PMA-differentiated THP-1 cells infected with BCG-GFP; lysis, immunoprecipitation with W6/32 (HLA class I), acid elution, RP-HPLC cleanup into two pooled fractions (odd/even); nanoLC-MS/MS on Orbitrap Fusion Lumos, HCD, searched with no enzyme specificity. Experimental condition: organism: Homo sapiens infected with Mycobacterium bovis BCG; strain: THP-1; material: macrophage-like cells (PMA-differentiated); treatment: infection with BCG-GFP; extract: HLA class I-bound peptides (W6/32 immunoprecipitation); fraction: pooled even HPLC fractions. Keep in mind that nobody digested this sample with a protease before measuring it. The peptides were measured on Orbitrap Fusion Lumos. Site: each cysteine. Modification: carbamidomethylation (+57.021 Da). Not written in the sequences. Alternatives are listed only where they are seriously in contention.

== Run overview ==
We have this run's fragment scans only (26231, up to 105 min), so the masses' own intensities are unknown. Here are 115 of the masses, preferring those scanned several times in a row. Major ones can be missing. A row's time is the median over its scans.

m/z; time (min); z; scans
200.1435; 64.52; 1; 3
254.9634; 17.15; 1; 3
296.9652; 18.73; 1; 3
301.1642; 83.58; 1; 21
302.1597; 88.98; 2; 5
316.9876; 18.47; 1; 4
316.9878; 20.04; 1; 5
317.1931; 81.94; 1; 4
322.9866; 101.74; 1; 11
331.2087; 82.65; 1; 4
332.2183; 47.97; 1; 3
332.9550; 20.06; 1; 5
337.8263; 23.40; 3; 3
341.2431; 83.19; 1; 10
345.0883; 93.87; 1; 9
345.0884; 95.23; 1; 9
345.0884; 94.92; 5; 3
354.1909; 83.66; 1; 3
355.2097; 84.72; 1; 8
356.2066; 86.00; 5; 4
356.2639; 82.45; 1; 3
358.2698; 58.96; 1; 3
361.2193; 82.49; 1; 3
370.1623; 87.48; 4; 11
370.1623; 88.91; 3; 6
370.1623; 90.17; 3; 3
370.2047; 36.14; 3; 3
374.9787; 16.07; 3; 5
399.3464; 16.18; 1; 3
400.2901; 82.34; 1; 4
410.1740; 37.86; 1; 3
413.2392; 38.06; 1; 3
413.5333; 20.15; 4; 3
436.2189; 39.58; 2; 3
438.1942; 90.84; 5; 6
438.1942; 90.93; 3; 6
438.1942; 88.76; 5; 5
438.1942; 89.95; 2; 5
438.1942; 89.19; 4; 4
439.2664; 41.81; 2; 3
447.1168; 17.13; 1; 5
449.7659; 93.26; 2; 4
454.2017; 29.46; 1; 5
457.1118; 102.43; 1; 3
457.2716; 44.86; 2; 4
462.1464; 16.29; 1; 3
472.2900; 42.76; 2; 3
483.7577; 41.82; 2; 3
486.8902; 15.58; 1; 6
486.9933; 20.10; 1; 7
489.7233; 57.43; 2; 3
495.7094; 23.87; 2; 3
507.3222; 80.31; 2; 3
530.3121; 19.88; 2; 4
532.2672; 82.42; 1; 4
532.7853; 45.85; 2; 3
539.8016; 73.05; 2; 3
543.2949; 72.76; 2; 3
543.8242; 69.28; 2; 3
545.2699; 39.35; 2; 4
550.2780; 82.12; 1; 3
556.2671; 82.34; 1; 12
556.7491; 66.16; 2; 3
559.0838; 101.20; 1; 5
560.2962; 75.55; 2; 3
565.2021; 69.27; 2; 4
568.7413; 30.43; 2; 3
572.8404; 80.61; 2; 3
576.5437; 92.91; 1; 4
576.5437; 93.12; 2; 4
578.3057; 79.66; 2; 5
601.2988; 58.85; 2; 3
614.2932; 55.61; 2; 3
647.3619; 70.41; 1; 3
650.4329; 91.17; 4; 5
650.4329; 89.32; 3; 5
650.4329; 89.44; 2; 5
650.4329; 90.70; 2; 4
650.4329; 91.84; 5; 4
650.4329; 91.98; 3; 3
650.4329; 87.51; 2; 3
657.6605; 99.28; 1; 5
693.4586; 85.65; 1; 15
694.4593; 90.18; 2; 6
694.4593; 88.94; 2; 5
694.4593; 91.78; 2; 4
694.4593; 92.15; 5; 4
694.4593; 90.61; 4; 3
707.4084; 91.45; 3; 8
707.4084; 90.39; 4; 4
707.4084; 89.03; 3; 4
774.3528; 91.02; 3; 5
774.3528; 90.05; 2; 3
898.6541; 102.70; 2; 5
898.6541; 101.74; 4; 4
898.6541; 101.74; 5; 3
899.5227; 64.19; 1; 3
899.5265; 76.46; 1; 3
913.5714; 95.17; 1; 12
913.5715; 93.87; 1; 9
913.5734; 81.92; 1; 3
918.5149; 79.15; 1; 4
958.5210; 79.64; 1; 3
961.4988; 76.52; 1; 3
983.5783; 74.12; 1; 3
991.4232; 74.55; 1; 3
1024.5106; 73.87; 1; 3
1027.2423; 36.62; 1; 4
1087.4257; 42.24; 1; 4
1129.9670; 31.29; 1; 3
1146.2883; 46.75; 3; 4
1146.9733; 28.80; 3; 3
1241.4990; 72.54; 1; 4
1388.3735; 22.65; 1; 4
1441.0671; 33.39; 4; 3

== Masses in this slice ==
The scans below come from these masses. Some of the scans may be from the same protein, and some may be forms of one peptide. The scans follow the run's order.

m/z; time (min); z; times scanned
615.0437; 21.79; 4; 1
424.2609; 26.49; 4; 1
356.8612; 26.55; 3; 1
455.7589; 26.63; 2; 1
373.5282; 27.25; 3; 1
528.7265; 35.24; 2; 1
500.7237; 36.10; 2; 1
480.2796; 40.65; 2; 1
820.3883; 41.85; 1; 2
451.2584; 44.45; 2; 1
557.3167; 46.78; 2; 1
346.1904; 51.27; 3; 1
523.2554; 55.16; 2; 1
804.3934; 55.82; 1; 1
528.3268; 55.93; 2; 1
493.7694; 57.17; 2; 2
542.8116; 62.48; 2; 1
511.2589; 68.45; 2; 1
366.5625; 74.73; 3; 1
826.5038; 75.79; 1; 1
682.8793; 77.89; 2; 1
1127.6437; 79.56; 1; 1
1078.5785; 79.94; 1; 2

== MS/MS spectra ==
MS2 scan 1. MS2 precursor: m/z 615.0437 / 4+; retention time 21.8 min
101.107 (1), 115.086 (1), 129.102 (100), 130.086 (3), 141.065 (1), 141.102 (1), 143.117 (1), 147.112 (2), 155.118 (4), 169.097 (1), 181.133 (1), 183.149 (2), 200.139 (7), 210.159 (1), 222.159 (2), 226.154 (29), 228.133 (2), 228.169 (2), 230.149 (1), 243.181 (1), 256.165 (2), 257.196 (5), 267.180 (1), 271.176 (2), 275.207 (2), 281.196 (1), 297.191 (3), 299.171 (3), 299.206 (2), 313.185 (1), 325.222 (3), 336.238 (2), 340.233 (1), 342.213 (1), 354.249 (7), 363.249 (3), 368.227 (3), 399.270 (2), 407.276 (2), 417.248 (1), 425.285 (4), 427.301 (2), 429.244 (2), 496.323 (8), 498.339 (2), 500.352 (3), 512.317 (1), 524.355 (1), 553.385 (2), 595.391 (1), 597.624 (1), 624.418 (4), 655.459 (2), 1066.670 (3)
Proposed peptides: no confident match

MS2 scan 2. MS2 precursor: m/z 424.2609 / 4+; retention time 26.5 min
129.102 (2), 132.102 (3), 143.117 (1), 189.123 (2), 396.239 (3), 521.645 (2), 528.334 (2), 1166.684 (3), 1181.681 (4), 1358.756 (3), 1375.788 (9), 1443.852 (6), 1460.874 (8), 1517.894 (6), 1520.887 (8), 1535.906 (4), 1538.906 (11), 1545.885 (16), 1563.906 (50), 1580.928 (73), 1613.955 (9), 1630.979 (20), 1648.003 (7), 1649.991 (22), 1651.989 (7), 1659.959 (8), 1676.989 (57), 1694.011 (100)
Proposed peptides: no peptide assigned

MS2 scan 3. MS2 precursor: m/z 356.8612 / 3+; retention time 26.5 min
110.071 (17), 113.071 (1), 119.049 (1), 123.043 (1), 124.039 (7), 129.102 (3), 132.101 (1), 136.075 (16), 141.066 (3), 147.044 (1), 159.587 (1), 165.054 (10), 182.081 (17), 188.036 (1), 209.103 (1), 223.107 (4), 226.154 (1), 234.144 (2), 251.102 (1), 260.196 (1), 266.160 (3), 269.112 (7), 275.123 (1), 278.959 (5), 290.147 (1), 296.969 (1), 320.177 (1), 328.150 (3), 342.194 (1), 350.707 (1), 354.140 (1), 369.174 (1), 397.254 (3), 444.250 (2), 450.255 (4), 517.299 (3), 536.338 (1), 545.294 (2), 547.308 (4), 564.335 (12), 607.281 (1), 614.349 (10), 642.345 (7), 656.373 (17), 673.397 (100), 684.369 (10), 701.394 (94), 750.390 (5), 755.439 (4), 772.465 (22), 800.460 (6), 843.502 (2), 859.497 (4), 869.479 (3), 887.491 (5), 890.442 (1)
Proposed peptides:
1. LSVTSGRVSY, probability 0.90
Identified fragments: 136.075 imm Y; 182.081 y(1)+; 251.102 y(2)-H2O+; 269.112 y(2)+; 342.194 b(7)-H2O++; 444.250 b(9)++; 517.299 a(6)+; 545.294 b(6)+; 673.397 a(7)+; 684.369 b(7)-NH3+; 701.394 b(7)+; 772.465 a(8)+; 800.460 b(8)+; 859.497 a(9)+; 869.479 b(9)-H2O+; 887.491 b(9)+

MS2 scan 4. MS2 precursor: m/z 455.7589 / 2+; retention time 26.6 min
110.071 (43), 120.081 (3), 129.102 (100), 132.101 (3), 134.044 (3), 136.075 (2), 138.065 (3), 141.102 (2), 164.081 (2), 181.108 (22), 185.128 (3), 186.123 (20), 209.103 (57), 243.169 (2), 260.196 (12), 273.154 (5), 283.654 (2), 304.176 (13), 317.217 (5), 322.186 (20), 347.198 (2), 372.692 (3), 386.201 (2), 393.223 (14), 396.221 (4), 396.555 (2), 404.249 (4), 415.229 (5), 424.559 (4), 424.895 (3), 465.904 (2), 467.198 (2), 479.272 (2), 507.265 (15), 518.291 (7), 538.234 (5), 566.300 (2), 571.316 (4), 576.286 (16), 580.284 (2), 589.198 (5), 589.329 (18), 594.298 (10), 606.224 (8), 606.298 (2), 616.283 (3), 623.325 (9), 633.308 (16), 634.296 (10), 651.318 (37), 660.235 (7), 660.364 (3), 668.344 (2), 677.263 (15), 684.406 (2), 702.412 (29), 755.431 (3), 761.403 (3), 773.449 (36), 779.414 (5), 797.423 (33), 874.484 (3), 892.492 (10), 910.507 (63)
Proposed peptides:
1. HAIANSGKL, probability 0.99
Identified fragments: 110.071 imm H; 132.101 y(1)+; 181.108 a(2)+; 185.128 int(AI); 186.123 int(GK); 209.103 b(2)+; 243.169 y(2)-NH3+; 260.196 y(2)+; 273.154 int(SGK); 304.176 b(3)-H2O+; 317.217 y(3)+; 322.186 b(3)+; 386.201 int(IANS); 393.223 b(4)+; 404.249 y(4)+; 479.272 a(5)+; 507.265 b(5)+; 518.291 y(5)+; 566.300 a(6)+; 571.316 y(6)-H2O+; 576.286 b(6)-H2O+; 589.329 y(6)+; 594.298 b(6)+; 623.325 a(7)+; 633.308 b(7)-H2O+; 634.296 b(7)-NH3+; 651.318 b(7)+; 684.406 y(7)-H2O+; 702.412 y(7)+; 761.403 b(8)-H2O+; 773.449 y(8)+; 779.414 b(8)+; 910.507 precursor+

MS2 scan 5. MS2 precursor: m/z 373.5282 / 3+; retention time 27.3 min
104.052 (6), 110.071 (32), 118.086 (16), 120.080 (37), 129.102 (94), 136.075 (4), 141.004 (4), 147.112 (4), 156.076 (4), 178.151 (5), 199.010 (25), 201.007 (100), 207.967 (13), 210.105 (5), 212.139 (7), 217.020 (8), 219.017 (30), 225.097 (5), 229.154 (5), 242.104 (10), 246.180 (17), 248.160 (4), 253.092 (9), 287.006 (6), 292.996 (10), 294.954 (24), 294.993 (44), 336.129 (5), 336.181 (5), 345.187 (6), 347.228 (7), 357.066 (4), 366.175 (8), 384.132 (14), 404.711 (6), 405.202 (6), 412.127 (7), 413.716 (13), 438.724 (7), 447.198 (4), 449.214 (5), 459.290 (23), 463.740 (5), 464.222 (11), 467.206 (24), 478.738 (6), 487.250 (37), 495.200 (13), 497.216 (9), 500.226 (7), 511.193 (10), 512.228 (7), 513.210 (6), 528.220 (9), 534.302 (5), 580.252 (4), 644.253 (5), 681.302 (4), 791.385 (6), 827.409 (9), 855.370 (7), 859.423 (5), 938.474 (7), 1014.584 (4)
Proposed peptides:
1. KMDHLM[Oxidation]TKV, probability 0.85
2. KM[Oxidation]DHLMTKV, probability 0.05
Identified fragments (top candidate): 104.052 imm M; 110.071 imm H; 118.086 y(1)+; 229.154 y(2)-NH3+; 246.180 y(2)+; 347.228 y(3)+; 495.200 b(4)-NH3+; 512.228 b(4)+

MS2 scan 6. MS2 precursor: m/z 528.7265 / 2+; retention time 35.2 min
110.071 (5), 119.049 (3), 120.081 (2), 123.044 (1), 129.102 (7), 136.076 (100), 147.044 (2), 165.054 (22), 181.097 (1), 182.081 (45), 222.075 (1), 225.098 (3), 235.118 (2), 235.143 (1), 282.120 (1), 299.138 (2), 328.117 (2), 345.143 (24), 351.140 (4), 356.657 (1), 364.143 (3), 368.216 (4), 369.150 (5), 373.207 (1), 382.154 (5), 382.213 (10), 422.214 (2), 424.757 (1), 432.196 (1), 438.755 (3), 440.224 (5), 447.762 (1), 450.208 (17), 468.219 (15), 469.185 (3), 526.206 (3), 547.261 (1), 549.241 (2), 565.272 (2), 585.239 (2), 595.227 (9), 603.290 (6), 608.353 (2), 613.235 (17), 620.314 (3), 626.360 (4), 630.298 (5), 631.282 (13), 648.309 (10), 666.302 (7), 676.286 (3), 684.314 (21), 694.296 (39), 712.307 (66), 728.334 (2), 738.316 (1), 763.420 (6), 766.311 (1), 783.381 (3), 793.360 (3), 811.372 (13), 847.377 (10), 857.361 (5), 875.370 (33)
Proposed peptides:
1. M[Oxidation]PHSGSVYY, probability 0.99
Identified fragments: 110.071 imm H; 136.076 imm Y; 181.097 b(2)-CH4SO+; 182.081 y(1)+; 225.098 int(HS); 235.118 int(PH); 282.120 int(HSG); 345.143 y(2)+; 356.657 b(7)++; 364.143 b(3)-H2O+; 369.150 int(HSGS); 382.154 b(3)+; 469.185 b(4)+; 526.206 b(5)+; 549.241 b(6)-CH4SO+; 565.272 int(PHSGSV); 585.239 a(6)+; 595.227 b(6)-H2O+; 613.235 b(6)+; 648.309 b(7)-CH4SO+; 684.314 a(7)+; 694.296 b(7)-H2O+; 712.307 b(7)+; 811.372 b(8)-CH4SO+; 847.377 a(8)+; 857.361 b(8)-H2O+; 875.370 b(8)+

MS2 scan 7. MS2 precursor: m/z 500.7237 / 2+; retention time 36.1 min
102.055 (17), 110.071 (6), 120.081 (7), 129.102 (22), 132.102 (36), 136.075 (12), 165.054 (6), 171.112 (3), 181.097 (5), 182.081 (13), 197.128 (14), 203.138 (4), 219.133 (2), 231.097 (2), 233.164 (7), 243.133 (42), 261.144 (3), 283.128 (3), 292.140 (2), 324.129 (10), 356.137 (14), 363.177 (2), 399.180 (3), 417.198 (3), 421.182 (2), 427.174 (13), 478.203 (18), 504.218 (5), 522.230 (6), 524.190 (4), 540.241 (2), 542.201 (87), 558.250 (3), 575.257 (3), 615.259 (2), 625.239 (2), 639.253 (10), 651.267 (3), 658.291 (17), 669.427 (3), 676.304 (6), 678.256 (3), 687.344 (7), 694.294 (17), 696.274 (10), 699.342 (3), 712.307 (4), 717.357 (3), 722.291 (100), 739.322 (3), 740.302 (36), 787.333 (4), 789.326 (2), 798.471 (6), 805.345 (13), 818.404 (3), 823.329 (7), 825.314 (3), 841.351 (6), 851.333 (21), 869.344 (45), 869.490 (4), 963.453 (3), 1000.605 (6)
Proposed peptides:
1. M[Oxidation]AHADPTEL, probability 0.99
Identified fragments: 102.055 imm E; 110.071 imm H; 132.102 y(1)+; 231.097 int(TE); 243.133 y(2)-H2O+; 261.144 y(2)+; 292.140 b(3)-CH4SO+; 324.129 int(HAD); 356.137 b(3)+; 363.177 b(4)-CH4SO+; 399.180 a(4)+; 421.182 int(HADP); 427.174 b(4)+; 478.203 b(5)-CH4SO+; 524.190 b(5)-H2O+; 542.201 b(5)+; 575.257 b(6)-CH4SO+; 639.253 b(6)+; 676.304 b(7)-CH4SO+; 712.307 a(7)+; 722.291 b(7)-H2O+; 740.302 b(7)+; 805.345 b(8)-CH4SO+; 841.351 a(8)+; 851.333 b(8)-H2O+; 869.344 b(8)+

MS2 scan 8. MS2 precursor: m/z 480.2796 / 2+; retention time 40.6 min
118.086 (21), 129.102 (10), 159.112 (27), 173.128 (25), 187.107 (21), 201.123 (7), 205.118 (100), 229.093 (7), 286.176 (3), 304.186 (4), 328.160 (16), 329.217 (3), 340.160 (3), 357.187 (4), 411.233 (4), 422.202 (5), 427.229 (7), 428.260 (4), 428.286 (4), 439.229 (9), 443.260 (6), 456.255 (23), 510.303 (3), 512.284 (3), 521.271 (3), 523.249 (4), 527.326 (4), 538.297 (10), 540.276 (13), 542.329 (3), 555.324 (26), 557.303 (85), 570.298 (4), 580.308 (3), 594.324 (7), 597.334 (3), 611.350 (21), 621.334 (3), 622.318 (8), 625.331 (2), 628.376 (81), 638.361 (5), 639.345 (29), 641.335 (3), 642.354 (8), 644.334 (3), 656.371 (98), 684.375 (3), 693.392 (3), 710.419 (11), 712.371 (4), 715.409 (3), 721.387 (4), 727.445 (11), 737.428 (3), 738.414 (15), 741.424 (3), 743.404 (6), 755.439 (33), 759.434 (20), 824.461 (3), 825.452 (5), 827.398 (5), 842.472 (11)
Proposed peptides:
1. SLKNNVVSV, probability 0.99
Identified fragments: 118.086 y(1)+; 173.128 a(2)+; 187.107 y(2)-H2O+; 201.123 b(2)+; 205.118 y(2)+; 229.093 int(NN); 286.176 y(3)-H2O+; 304.186 y(3)+; 328.160 int(NNV); 329.217 b(3)+; 357.187 int(KNN); 427.229 int(NNVV); 443.260 b(4)+; 456.255 int(KNNV); 540.276 b(5)-NH3+; 557.303 b(5)+; 628.376 a(6)+; 638.361 b(6)-H2O+; 639.345 b(6)-NH3+; 656.371 b(6)+; 727.445 a(7)+; 737.428 b(7)-H2O+; 738.414 b(7)-NH3+; 741.424 y(7)-H2O+; 755.439 b(7)+; 759.434 y(7)+; 824.461 b(8)-H2O+; 825.452 b(8)-NH3+; 842.472 b(8)+

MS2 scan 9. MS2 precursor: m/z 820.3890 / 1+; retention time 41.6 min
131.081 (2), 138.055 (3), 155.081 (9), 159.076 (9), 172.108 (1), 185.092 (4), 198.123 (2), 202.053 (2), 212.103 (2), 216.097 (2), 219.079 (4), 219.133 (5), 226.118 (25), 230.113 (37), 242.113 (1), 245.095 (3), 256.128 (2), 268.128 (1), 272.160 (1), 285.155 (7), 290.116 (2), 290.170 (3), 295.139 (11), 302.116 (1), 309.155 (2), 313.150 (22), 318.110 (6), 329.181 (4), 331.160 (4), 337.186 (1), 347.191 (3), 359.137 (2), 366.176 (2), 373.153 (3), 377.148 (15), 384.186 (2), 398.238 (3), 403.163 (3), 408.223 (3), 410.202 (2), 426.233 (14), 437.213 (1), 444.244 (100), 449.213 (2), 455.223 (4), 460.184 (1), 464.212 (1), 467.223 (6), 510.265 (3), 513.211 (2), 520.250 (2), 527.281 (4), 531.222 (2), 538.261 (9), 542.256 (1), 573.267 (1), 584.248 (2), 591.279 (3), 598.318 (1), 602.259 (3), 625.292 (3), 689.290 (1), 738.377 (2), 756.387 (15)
Proposed peptides:
1. SAAM[Oxidation]PGASL, probability 0.99
Identified fragments: 131.081 a(2)+; 155.081 int(PG); 159.076 b(2)+; 216.097 int(GAS); 219.079 int(AM[Oxidation]); 219.133 y(2)+; 226.118 int(PGA); 230.113 b(3)+; 245.095 int(M[Oxidation]P); 272.160 y(3)-H2O+; 290.116 int(AAM[Oxidation]); 290.170 y(3)+; 302.116 int(M[Oxidation]PG); 313.150 b(4)-CH4SO+; 329.181 y(4)-H2O+; 347.191 y(4)+; 359.137 b(4)-H2O+; 373.153 int(AM[Oxidation]PG); 377.148 b(4)+; 410.202 b(5)-CH4SO+; 426.233 y(5)-H2O+; 444.244 y(5)+; 467.223 b(6)-CH4SO+; 513.211 b(6)-H2O+; 527.281 y(6)-CH4SO+; 531.222 b(6)+; 538.261 b(7)-CH4SO+; 573.267 y(6)-H2O+; 584.248 b(7)-H2O+; 591.279 y(6)+; 598.318 y(7)-CH4SO+; 602.259 b(7)+; 625.292 b(8)-CH4SO+; 689.290 b(8)+; 756.387 precursor-CH4SO+

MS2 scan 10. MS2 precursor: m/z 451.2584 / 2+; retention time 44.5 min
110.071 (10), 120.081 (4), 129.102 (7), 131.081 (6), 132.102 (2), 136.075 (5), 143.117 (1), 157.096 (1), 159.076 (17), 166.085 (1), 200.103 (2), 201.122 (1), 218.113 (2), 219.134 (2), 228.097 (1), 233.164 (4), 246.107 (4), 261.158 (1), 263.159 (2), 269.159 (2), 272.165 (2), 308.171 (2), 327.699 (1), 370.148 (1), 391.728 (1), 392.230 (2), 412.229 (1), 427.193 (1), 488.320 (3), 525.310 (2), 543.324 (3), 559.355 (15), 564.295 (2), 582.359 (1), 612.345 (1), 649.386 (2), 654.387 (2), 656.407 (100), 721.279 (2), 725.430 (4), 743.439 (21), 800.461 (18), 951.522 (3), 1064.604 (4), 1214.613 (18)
Proposed peptides:
1. TGSPARLSL, probability 0.98
Identified fragments: 131.081 a(2)+; 132.102 y(1)+; 159.076 b(2)+; 201.122 y(2)-H2O+; 218.113 a(3)+; 219.134 y(2)+; 228.097 b(3)-H2O+; 246.107 b(3)+; 391.728 y(8)-H2O++; 412.229 int(SPAR); 488.320 y(4)+; 525.310 int(PARLS); 559.355 y(5)+; 656.407 y(6)+; 725.430 y(7)-H2O+; 743.439 y(7)+; 800.461 y(8)+

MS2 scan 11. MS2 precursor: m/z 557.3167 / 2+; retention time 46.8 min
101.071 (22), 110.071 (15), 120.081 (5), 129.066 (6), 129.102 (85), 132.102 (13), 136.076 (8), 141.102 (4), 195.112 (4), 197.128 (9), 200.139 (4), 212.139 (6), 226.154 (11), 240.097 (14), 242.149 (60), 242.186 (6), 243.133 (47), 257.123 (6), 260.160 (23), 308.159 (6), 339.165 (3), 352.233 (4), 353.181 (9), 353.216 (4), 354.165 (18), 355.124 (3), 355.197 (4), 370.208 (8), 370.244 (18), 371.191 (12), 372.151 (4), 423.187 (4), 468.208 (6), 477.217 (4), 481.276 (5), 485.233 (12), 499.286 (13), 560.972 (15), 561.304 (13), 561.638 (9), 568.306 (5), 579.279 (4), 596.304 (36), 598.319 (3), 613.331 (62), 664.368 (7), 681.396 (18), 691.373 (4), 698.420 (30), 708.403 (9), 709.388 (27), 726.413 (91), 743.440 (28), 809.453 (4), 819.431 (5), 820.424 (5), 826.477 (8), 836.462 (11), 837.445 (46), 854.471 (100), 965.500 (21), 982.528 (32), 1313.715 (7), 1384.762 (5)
Proposed peptides:
1. KLQENLQQL, probability 0.90
Identified fragments: 101.071 imm Q; 132.102 y(1)+; 242.149 y(2)-H2O+; 242.186 b(2)+; 243.133 y(2)-NH3+; 257.123 int(QQ); 260.160 y(2)+; 352.233 b(3)-H2O+; 353.216 b(3)-NH3+; 355.197 b(6)-NH3++; 370.208 y(3)-H2O+; 370.244 b(3)+; 371.191 y(3)-NH3+; 372.151 int(QEN); 481.276 b(4)-H2O+; 485.233 int(LQEN); 499.286 b(4)+; 596.304 b(5)-NH3+; 598.319 y(5)-NH3+; 613.331 b(5)+; 698.420 a(6)+; 708.403 b(6)-H2O+; 709.388 b(6)-NH3+; 726.413 b(6)+; 826.477 a(7)+; 836.462 b(7)-H2O+; 837.445 b(7)-NH3+; 854.471 b(7)+; 965.500 b(8)-NH3+; 982.528 b(8)+

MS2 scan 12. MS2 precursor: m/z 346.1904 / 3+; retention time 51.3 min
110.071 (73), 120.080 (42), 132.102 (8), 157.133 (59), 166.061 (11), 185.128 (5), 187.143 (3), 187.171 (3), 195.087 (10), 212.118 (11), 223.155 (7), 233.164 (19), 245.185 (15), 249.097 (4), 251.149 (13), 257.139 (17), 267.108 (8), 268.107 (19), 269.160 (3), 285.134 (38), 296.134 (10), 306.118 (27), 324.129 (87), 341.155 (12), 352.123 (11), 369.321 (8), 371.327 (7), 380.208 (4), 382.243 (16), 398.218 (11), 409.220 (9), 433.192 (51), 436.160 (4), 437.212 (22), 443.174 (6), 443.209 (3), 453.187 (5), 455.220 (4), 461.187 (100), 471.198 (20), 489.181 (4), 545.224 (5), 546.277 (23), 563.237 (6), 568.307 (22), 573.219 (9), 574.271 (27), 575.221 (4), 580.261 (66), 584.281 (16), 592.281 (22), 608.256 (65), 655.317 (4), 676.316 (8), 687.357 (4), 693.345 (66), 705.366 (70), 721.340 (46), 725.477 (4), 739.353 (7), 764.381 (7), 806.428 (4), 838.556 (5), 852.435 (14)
Proposed peptides:
1. ALFHGEHLL, probability 0.90
2. LALFHGEHL, probability 0.10
Identified fragments (top candidate): 110.071 imm H; 120.080 imm F; 132.102 y(1)+; 157.133 a(2)+; 185.128 b(2)+; 245.185 y(2)+; 306.118 int(HGE-H2O); 324.129 int(HGE); 382.243 y(3)+; 398.218 int(LFH); 437.212 int(GEHL); 461.187 int(HGEH); 471.198 int(FHGE); 568.307 y(5)+; 655.317 b(6)+; 687.357 y(6)-H2O+; 705.366 y(6)+; 852.435 y(7)+

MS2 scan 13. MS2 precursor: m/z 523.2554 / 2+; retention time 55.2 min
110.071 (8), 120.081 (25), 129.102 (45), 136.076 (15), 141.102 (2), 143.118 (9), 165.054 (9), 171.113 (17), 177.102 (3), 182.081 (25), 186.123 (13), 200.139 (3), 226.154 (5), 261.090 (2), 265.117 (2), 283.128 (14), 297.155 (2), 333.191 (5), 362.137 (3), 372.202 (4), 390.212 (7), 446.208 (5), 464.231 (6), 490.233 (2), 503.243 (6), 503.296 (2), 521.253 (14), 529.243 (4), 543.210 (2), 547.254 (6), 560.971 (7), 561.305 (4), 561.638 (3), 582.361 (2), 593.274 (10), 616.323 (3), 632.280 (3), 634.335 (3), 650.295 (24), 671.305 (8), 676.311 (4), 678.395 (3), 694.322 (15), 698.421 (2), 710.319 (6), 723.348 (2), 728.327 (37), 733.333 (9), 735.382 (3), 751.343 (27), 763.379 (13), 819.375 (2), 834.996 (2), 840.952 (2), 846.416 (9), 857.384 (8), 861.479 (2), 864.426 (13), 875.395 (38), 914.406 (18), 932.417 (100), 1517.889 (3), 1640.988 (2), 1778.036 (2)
Proposed peptides:
1. IGFGKMETY, probability 0.99
Identified fragments: 120.081 imm F; 136.076 imm Y; 143.118 a(2)+; 171.113 b(2)+; 182.081 y(1)+; 186.123 int(GK); 261.090 int(ME); 265.117 y(2)-H2O+; 283.128 y(2)+; 333.191 int(FGK); 362.137 int(MET); 390.212 int(GFGK); 446.208 int(GKME); 464.231 int(FGKM); 490.233 int(KMET); 503.296 b(5)+; 543.210 y(4)+; 616.323 b(6)-H2O+; 634.335 b(6)+; 671.305 y(5)+; 710.319 y(6)-H2O+; 728.327 y(6)+; 735.382 a(7)+; 763.379 b(7)+; 846.416 b(8)-H2O+; 857.384 y(7)-H2O+; 864.426 b(8)+; 875.395 y(7)+; 914.406 y(8)-H2O+; 932.417 y(8)+

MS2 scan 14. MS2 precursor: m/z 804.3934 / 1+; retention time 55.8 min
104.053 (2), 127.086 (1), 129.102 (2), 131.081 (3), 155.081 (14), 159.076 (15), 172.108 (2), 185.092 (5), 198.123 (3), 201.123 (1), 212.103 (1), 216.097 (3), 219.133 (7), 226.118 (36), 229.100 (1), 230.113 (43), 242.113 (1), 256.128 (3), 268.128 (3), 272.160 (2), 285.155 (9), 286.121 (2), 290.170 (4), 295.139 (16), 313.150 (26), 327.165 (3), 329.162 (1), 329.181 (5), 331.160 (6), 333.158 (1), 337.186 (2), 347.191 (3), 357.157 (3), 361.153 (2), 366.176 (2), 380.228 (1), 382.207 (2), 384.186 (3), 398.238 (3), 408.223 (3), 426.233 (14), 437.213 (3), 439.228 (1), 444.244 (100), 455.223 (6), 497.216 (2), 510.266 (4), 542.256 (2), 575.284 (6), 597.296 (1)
Relative to scan 9, this peptide measures about 16.00 Da lighter. Shared peaks include scan 9's b(2)+, b(3)+, y(2)+, y(3)+, y(4)+ and y(5)+. Moved by the same mass: scan 9's b(4)+ to 361.153, y(6)+ to 575.284.
Proposed peptides:
1. SAAMPGASL, probability 0.99
Identified fragments: 104.053 imm M; 127.086 int(PG-CO); 131.081 a(2)+; 155.081 int(PG); 159.076 b(2)+; 201.123 y(2)-H2O+; 216.097 int(GAS); 219.133 y(2)+; 226.118 int(PGA); 229.100 int(MP); 230.113 b(3)+; 272.160 y(3)-H2O+; 286.121 int(MPG); 290.170 y(3)+; 313.150 int(PGAS); 329.181 y(4)-H2O+; 333.158 a(4)+; 347.191 y(4)+; 357.157 int(AMPG); 361.153 b(4)+; 426.233 y(5)-H2O+; 444.244 y(5)+; 497.216 b(6)-H2O+; 575.284 y(6)+

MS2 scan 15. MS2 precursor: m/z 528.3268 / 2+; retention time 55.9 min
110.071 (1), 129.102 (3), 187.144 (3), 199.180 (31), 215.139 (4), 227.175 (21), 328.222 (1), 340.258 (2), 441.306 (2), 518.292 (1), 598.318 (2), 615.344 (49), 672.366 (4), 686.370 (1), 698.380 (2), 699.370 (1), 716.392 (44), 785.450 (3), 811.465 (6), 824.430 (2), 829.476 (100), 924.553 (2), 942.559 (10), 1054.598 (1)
Proposed peptides:
1. LILTPTREL, probability 0.90
2. IIITPTREL, probability 0.10
Identified fragments (top candidate): 187.144 int(LT-CO); 199.180 a(2)+; 215.139 int(LT); 227.175 b(2)+; 328.222 int(ILT); 340.258 b(3)+; 441.306 b(4)+; 518.292 y(4)+; 598.318 y(5)-NH3+; 615.344 y(5)+; 698.380 y(6)-H2O+; 699.370 y(6)-NH3+; 716.392 y(6)+; 811.465 y(7)-H2O+; 829.476 y(7)+; 924.553 b(8)+; 942.559 y(8)+

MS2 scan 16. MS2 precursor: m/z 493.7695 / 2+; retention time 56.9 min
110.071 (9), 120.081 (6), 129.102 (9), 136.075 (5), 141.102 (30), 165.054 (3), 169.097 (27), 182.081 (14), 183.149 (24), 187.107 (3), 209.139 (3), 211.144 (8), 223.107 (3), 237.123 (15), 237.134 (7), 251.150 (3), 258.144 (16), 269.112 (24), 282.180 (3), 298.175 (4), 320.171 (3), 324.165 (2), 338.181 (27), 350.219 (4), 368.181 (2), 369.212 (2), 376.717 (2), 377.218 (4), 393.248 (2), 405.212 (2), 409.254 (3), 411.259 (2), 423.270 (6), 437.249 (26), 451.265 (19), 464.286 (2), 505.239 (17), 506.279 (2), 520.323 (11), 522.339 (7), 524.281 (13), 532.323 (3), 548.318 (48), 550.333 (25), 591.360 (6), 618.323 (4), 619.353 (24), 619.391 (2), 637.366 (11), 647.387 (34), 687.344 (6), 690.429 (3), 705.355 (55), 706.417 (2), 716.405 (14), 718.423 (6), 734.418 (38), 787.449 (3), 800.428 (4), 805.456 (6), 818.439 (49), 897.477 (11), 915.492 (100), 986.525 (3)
Proposed peptides:
1. APISLHVSY, probability 0.99
Identified fragments: 110.071 imm H; 136.075 imm Y; 141.102 a(2)+; 169.097 b(2)+; 182.081 y(1)+; 183.149 int(PI-CO); 187.107 int(VS); 209.139 int(HV-CO); 211.144 int(PI); 237.134 int(HV); 251.150 int(LH); 269.112 y(2)+; 282.180 b(3)+; 298.175 int(PIS); 320.171 int(SLH-H2O); 324.165 int(HVS); 338.181 int(SLH); 350.219 int(LHV); 368.181 y(3)+; 369.212 b(4)+; 411.259 int(PISL); 437.249 int(SLHV); 451.265 int(ISLH); 464.286 b(5)-H2O+; 505.239 y(4)+; 548.318 int(PISLH); 591.360 a(6)+; 618.323 y(5)+; 619.353 b(6)+; 647.387 int(PISLHV); 687.344 y(6)-H2O+; 690.429 a(7)+; 705.355 y(6)+; 718.423 b(7)+; 787.449 b(8)-H2O+; 800.428 y(7)-H2O+; 805.456 b(8)+; 818.439 y(7)+; 897.477 y(8)-H2O+; 915.492 y(8)+; 986.525 precursor+

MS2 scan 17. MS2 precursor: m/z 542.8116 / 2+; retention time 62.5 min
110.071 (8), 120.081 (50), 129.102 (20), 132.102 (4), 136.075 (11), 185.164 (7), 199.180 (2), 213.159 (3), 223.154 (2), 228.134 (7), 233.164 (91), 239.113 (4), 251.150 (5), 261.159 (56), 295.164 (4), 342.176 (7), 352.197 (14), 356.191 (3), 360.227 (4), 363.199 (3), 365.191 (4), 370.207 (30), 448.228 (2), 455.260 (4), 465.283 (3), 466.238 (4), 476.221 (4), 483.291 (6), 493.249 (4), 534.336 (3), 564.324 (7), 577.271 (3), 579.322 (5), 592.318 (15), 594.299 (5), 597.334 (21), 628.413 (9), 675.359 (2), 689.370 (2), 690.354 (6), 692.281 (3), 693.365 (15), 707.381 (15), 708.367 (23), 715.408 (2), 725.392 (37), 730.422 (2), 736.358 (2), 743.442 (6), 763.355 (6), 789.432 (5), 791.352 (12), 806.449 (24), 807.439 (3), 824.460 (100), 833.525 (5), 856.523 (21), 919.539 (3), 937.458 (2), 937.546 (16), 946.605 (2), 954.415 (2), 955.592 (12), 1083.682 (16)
Proposed peptides:
1. FLVQNIHTL, probability 0.99
Identified fragments: 110.071 imm H; 120.081 imm F; 132.102 y(1)+; 185.164 int(LV-CO); 213.159 int(LV); 223.154 int(IH-CO); 228.134 int(VQ); 233.164 a(2)+; 239.113 int(HT); 251.150 int(IH); 261.159 b(2)+; 342.176 int(VQN); 352.197 y(3)-H2O+; 356.191 int(QNI); 360.227 b(3)+; 363.199 y(6)++; 365.191 int(NIH); 370.207 y(3)+; 455.260 int(LVQN); 465.283 y(4)-H2O+; 466.238 int(NIHT); 483.291 y(4)+; 493.249 int(QNIH); 579.322 y(5)-H2O+; 597.334 y(5)+; 707.381 y(6)-H2O+; 708.367 y(6)-NH3+; 715.408 b(6)+; 725.392 y(6)+; 806.449 y(7)-H2O+; 807.439 y(7)-NH3+; 824.460 y(7)+; 919.539 y(8)-H2O+; 937.546 y(8)+

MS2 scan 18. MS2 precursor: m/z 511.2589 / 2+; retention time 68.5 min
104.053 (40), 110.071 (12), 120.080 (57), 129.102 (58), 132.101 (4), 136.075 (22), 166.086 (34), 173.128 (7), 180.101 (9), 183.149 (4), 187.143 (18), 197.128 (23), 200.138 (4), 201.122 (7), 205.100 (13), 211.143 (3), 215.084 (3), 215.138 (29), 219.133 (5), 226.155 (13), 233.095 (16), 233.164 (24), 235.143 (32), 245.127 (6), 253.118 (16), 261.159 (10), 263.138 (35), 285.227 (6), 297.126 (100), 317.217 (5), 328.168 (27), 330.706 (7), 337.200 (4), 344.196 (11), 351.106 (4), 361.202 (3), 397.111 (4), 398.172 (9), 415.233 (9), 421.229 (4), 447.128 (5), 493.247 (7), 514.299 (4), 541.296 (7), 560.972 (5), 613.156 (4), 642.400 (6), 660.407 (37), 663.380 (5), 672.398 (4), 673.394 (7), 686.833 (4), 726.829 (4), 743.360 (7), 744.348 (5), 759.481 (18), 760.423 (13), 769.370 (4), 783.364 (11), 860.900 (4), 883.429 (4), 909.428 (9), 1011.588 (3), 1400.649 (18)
Proposed peptides: none found

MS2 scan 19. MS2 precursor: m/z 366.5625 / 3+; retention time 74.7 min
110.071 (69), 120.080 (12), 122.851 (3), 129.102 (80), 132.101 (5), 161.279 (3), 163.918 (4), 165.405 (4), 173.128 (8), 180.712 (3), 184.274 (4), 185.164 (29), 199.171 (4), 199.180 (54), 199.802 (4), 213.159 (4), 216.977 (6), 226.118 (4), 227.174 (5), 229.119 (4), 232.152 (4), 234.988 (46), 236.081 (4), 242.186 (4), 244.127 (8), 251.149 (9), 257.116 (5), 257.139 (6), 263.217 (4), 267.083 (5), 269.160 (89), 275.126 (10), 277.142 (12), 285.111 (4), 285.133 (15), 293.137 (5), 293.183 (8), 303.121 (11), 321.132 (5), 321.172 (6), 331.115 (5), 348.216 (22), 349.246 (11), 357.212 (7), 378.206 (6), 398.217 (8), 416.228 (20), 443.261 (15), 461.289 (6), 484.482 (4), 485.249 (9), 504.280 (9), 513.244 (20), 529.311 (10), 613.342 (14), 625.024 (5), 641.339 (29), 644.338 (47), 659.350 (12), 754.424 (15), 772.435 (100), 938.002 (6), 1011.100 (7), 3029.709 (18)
Proposed peptides:
1. VLIKDLFHI, probability 0.99
Identified fragments: 110.071 imm H; 120.080 imm F; 132.101 y(1)+; 185.164 a(2)+; 199.180 int(LI-CO); 213.159 b(2)+; 227.174 int(LI); 229.119 int(DL); 242.186 int(IK); 244.127 int(KD); 251.149 y(2)-H2O+; 257.139 int(FH-CO); 269.160 y(2)+; 285.133 int(FH); 357.212 int(IKD); 378.206 y(6)-NH3++; 398.217 y(3)-H2O+; 416.228 y(3)+; 443.261 y(7)++; 504.280 int(KDLF); 513.244 int(DLFH); 529.311 y(4)+; 644.338 y(5)+; 754.424 y(6)-H2O+; 772.435 y(6)+

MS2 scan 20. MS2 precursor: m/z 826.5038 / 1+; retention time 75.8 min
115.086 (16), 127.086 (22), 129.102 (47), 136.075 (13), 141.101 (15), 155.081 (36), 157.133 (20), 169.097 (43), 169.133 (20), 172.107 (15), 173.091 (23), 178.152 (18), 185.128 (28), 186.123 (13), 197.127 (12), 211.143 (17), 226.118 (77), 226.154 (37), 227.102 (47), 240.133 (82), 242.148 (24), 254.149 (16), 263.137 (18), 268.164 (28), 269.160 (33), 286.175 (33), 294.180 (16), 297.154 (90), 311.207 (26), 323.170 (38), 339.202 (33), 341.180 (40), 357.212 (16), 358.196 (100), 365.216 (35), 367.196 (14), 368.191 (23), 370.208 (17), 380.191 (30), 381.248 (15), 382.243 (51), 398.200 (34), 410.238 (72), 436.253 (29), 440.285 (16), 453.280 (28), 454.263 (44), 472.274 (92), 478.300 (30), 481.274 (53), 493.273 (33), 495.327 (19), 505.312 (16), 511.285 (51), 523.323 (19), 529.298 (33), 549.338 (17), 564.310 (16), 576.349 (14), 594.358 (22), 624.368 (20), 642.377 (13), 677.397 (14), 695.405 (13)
Proposed peptides:
1. LALGPAATL, probability 0.98
Identified fragments: 157.133 a(2)+; 185.128 b(2)+; 226.118 int(GPA); 240.133 int(PAA); 242.148 int(ALG); 268.164 int(LGP); 286.175 y(3)-H2O+; 297.154 int(GPAA); 339.202 int(ALGP); 341.180 int(PAAT); 357.212 y(4)-H2O+; 454.263 y(5)-H2O+; 472.274 y(5)+; 495.327 a(6)+; 505.312 b(6)-H2O+; 511.285 y(6)-H2O+; 523.323 b(6)+; 529.298 y(6)+; 576.349 b(7)-H2O+; 594.358 b(7)+; 624.368 y(7)-H2O+; 642.377 y(7)+; 677.397 b(8)-H2O+; 695.405 b(8)+

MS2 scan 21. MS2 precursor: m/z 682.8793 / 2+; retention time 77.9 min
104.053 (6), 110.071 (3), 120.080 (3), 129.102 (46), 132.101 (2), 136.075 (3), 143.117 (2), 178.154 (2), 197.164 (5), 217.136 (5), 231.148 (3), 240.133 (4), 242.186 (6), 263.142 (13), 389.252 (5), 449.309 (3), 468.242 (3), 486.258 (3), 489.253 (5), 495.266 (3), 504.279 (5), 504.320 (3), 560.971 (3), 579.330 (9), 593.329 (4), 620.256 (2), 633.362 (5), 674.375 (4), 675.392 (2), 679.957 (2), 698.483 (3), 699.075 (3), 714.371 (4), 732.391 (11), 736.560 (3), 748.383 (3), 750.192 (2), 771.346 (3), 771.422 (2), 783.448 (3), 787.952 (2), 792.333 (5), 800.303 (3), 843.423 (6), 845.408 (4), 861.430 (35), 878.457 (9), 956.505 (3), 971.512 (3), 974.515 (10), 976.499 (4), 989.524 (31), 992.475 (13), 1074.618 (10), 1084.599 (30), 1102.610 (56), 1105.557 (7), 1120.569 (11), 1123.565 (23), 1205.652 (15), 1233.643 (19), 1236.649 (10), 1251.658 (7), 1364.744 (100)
Proposed peptides:
1. KLFDLDEKLML, probability 0.99
Identified fragments: 104.053 imm M; 120.080 imm F; 132.101 y(1)+; 242.186 b(2)+; 263.142 y(2)+; 389.252 b(3)+; 486.258 b(8)-H2O++; 495.266 b(8)++; 504.279 b(4)+; 504.320 y(4)+; 633.362 y(5)+; 732.391 b(6)+; 748.383 y(6)+; 843.423 b(7)-H2O+; 861.430 b(7)+; 971.512 b(8)-H2O+; 976.499 y(8)+; 989.524 b(8)+; 1074.618 a(9)+; 1084.599 b(9)-H2O+; 1102.610 b(9)+; 1105.557 y(9)-H2O+; 1123.565 y(9)+; 1205.652 a(10)+; 1233.643 b(10)+; 1236.649 y(10)+; 1364.744 precursor+

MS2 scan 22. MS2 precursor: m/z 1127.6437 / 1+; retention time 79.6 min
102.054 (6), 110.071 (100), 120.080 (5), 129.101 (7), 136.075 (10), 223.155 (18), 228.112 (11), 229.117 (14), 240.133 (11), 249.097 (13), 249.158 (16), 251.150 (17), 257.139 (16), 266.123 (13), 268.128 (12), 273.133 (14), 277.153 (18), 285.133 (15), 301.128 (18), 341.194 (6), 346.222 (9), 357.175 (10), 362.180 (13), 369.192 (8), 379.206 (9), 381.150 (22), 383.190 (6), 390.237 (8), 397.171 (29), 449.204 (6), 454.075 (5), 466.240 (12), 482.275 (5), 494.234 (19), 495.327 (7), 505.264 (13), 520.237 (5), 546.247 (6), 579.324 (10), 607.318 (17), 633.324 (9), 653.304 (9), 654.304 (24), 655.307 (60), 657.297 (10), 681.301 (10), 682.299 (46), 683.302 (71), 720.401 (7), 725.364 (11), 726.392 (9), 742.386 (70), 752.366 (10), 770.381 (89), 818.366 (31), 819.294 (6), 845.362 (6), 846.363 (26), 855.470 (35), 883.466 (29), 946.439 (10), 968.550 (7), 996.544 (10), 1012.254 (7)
Proposed peptides:
1. YLLDQHILI, probability 0.99
Identified fragments: 110.071 imm H; 136.075 imm Y; 249.158 a(2)+; 277.153 b(2)+; 357.175 int(LDQ); 379.206 int(QHI); 381.150 int(DQH); 390.237 b(3)+; 494.234 int(LDQH); 495.327 y(4)+; 505.264 b(4)+; 633.324 b(5)+; 720.401 y(6)-H2O+; 742.386 a(6)+; 752.366 b(6)-H2O+; 770.381 b(6)+; 855.470 a(7)+; 883.466 b(7)+; 968.550 a(8)+; 996.544 b(8)+

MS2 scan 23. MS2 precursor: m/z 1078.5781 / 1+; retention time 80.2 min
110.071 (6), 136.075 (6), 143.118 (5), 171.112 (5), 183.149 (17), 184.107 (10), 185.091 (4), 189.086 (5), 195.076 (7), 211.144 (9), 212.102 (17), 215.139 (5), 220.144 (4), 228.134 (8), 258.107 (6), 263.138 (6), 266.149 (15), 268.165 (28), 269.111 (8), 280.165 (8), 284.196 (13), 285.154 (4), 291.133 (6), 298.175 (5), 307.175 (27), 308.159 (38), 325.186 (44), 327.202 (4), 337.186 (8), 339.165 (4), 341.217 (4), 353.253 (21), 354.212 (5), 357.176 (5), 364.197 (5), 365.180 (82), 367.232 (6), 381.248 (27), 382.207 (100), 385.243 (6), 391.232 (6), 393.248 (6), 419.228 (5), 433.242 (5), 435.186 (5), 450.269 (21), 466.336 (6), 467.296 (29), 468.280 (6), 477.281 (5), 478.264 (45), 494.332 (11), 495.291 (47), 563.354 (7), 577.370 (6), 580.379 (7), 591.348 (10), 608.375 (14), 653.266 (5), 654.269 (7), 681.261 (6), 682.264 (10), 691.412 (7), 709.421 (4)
Proposed peptides:
1. NPIGILTTSY, probability 0.99
Identified fragments: 136.075 imm Y; 184.107 a(2)+; 212.102 b(2)+; 268.165 int(PIG); 269.111 y(2)+; 284.196 int(IGI); 325.186 b(3)+; 354.212 a(4)+; 381.248 int(PIGI); 382.207 b(4)+; 385.243 int(GILT); 467.296 a(5)+; 477.281 b(5)-H2O+; 478.264 b(5)-NH3+; 494.332 int(PIGIL); 495.291 b(5)+; 580.379 a(6)+; 591.348 b(6)-NH3+; 608.375 b(6)+; 691.412 b(7)-H2O+; 709.421 b(7)+

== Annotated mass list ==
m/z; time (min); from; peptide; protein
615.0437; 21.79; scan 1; unlabelled; -
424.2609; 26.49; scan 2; unlabelled; -
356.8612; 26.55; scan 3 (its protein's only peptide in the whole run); LSVTSGRVSY; Polyketide synthase (A0A329KB48) (rests on one peptide)
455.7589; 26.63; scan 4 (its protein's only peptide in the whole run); HAIANSGKL; PARN (rests on one peptide)
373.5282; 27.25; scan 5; KMDHLM[Oxidation]TKV (site uncertain); FKBP15
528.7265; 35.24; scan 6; M[Oxidation]PHSGSVYY; NR4A2
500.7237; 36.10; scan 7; M[Oxidation]AHADPTEL; TUBGCP2
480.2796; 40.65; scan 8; SLKNNVVSV; TGFBI
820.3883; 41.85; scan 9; SAAM[Oxidation]PGASL; B4GALT1
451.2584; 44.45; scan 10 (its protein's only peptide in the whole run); TGSPARLSL; KCNAB2 (rests on one peptide)
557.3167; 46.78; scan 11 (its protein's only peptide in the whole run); KLQENLQQL; STX12 (rests on one peptide)
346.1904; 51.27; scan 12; ALFHGEHLL; SIGLEC1
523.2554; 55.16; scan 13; IGFGKMETY; CDK17
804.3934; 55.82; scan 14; SAAMPGASL; B4GALT1
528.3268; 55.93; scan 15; LILTPTREL; DDX59 (or a close relative)
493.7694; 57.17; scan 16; APISLHVSY; SIGLEC1
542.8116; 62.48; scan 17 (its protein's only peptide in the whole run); FLVQNIHTL; BRIX1 (rests on one peptide)
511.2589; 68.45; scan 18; unlabelled; -
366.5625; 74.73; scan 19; VLIKDLFHI; API5
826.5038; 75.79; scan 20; LALGPAATL; TGFBI
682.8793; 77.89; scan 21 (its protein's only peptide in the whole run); KLFDLDEKLML; SAAL1 (rests on one peptide)
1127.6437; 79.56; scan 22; YLLDQHILI; INPP5D
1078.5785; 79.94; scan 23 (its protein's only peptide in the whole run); NPIGILTTSY; PPTC7 (rests on one peptide)

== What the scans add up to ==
- Scans 8 and 20: 2 peptides of Transforming growth factor-beta-induced protein ig-h3 (TGFBI, Q15582, Homo sapiens). These scans cover residues 14-22 and 600-608 of its 683 residues.
- Scans 12 and 16: 2 peptides of Sialoadhesin (SIGLEC1, Q9BZZ2, Homo sapiens). These scans cover residues 828-836 and 974-982 of its 1709 residues.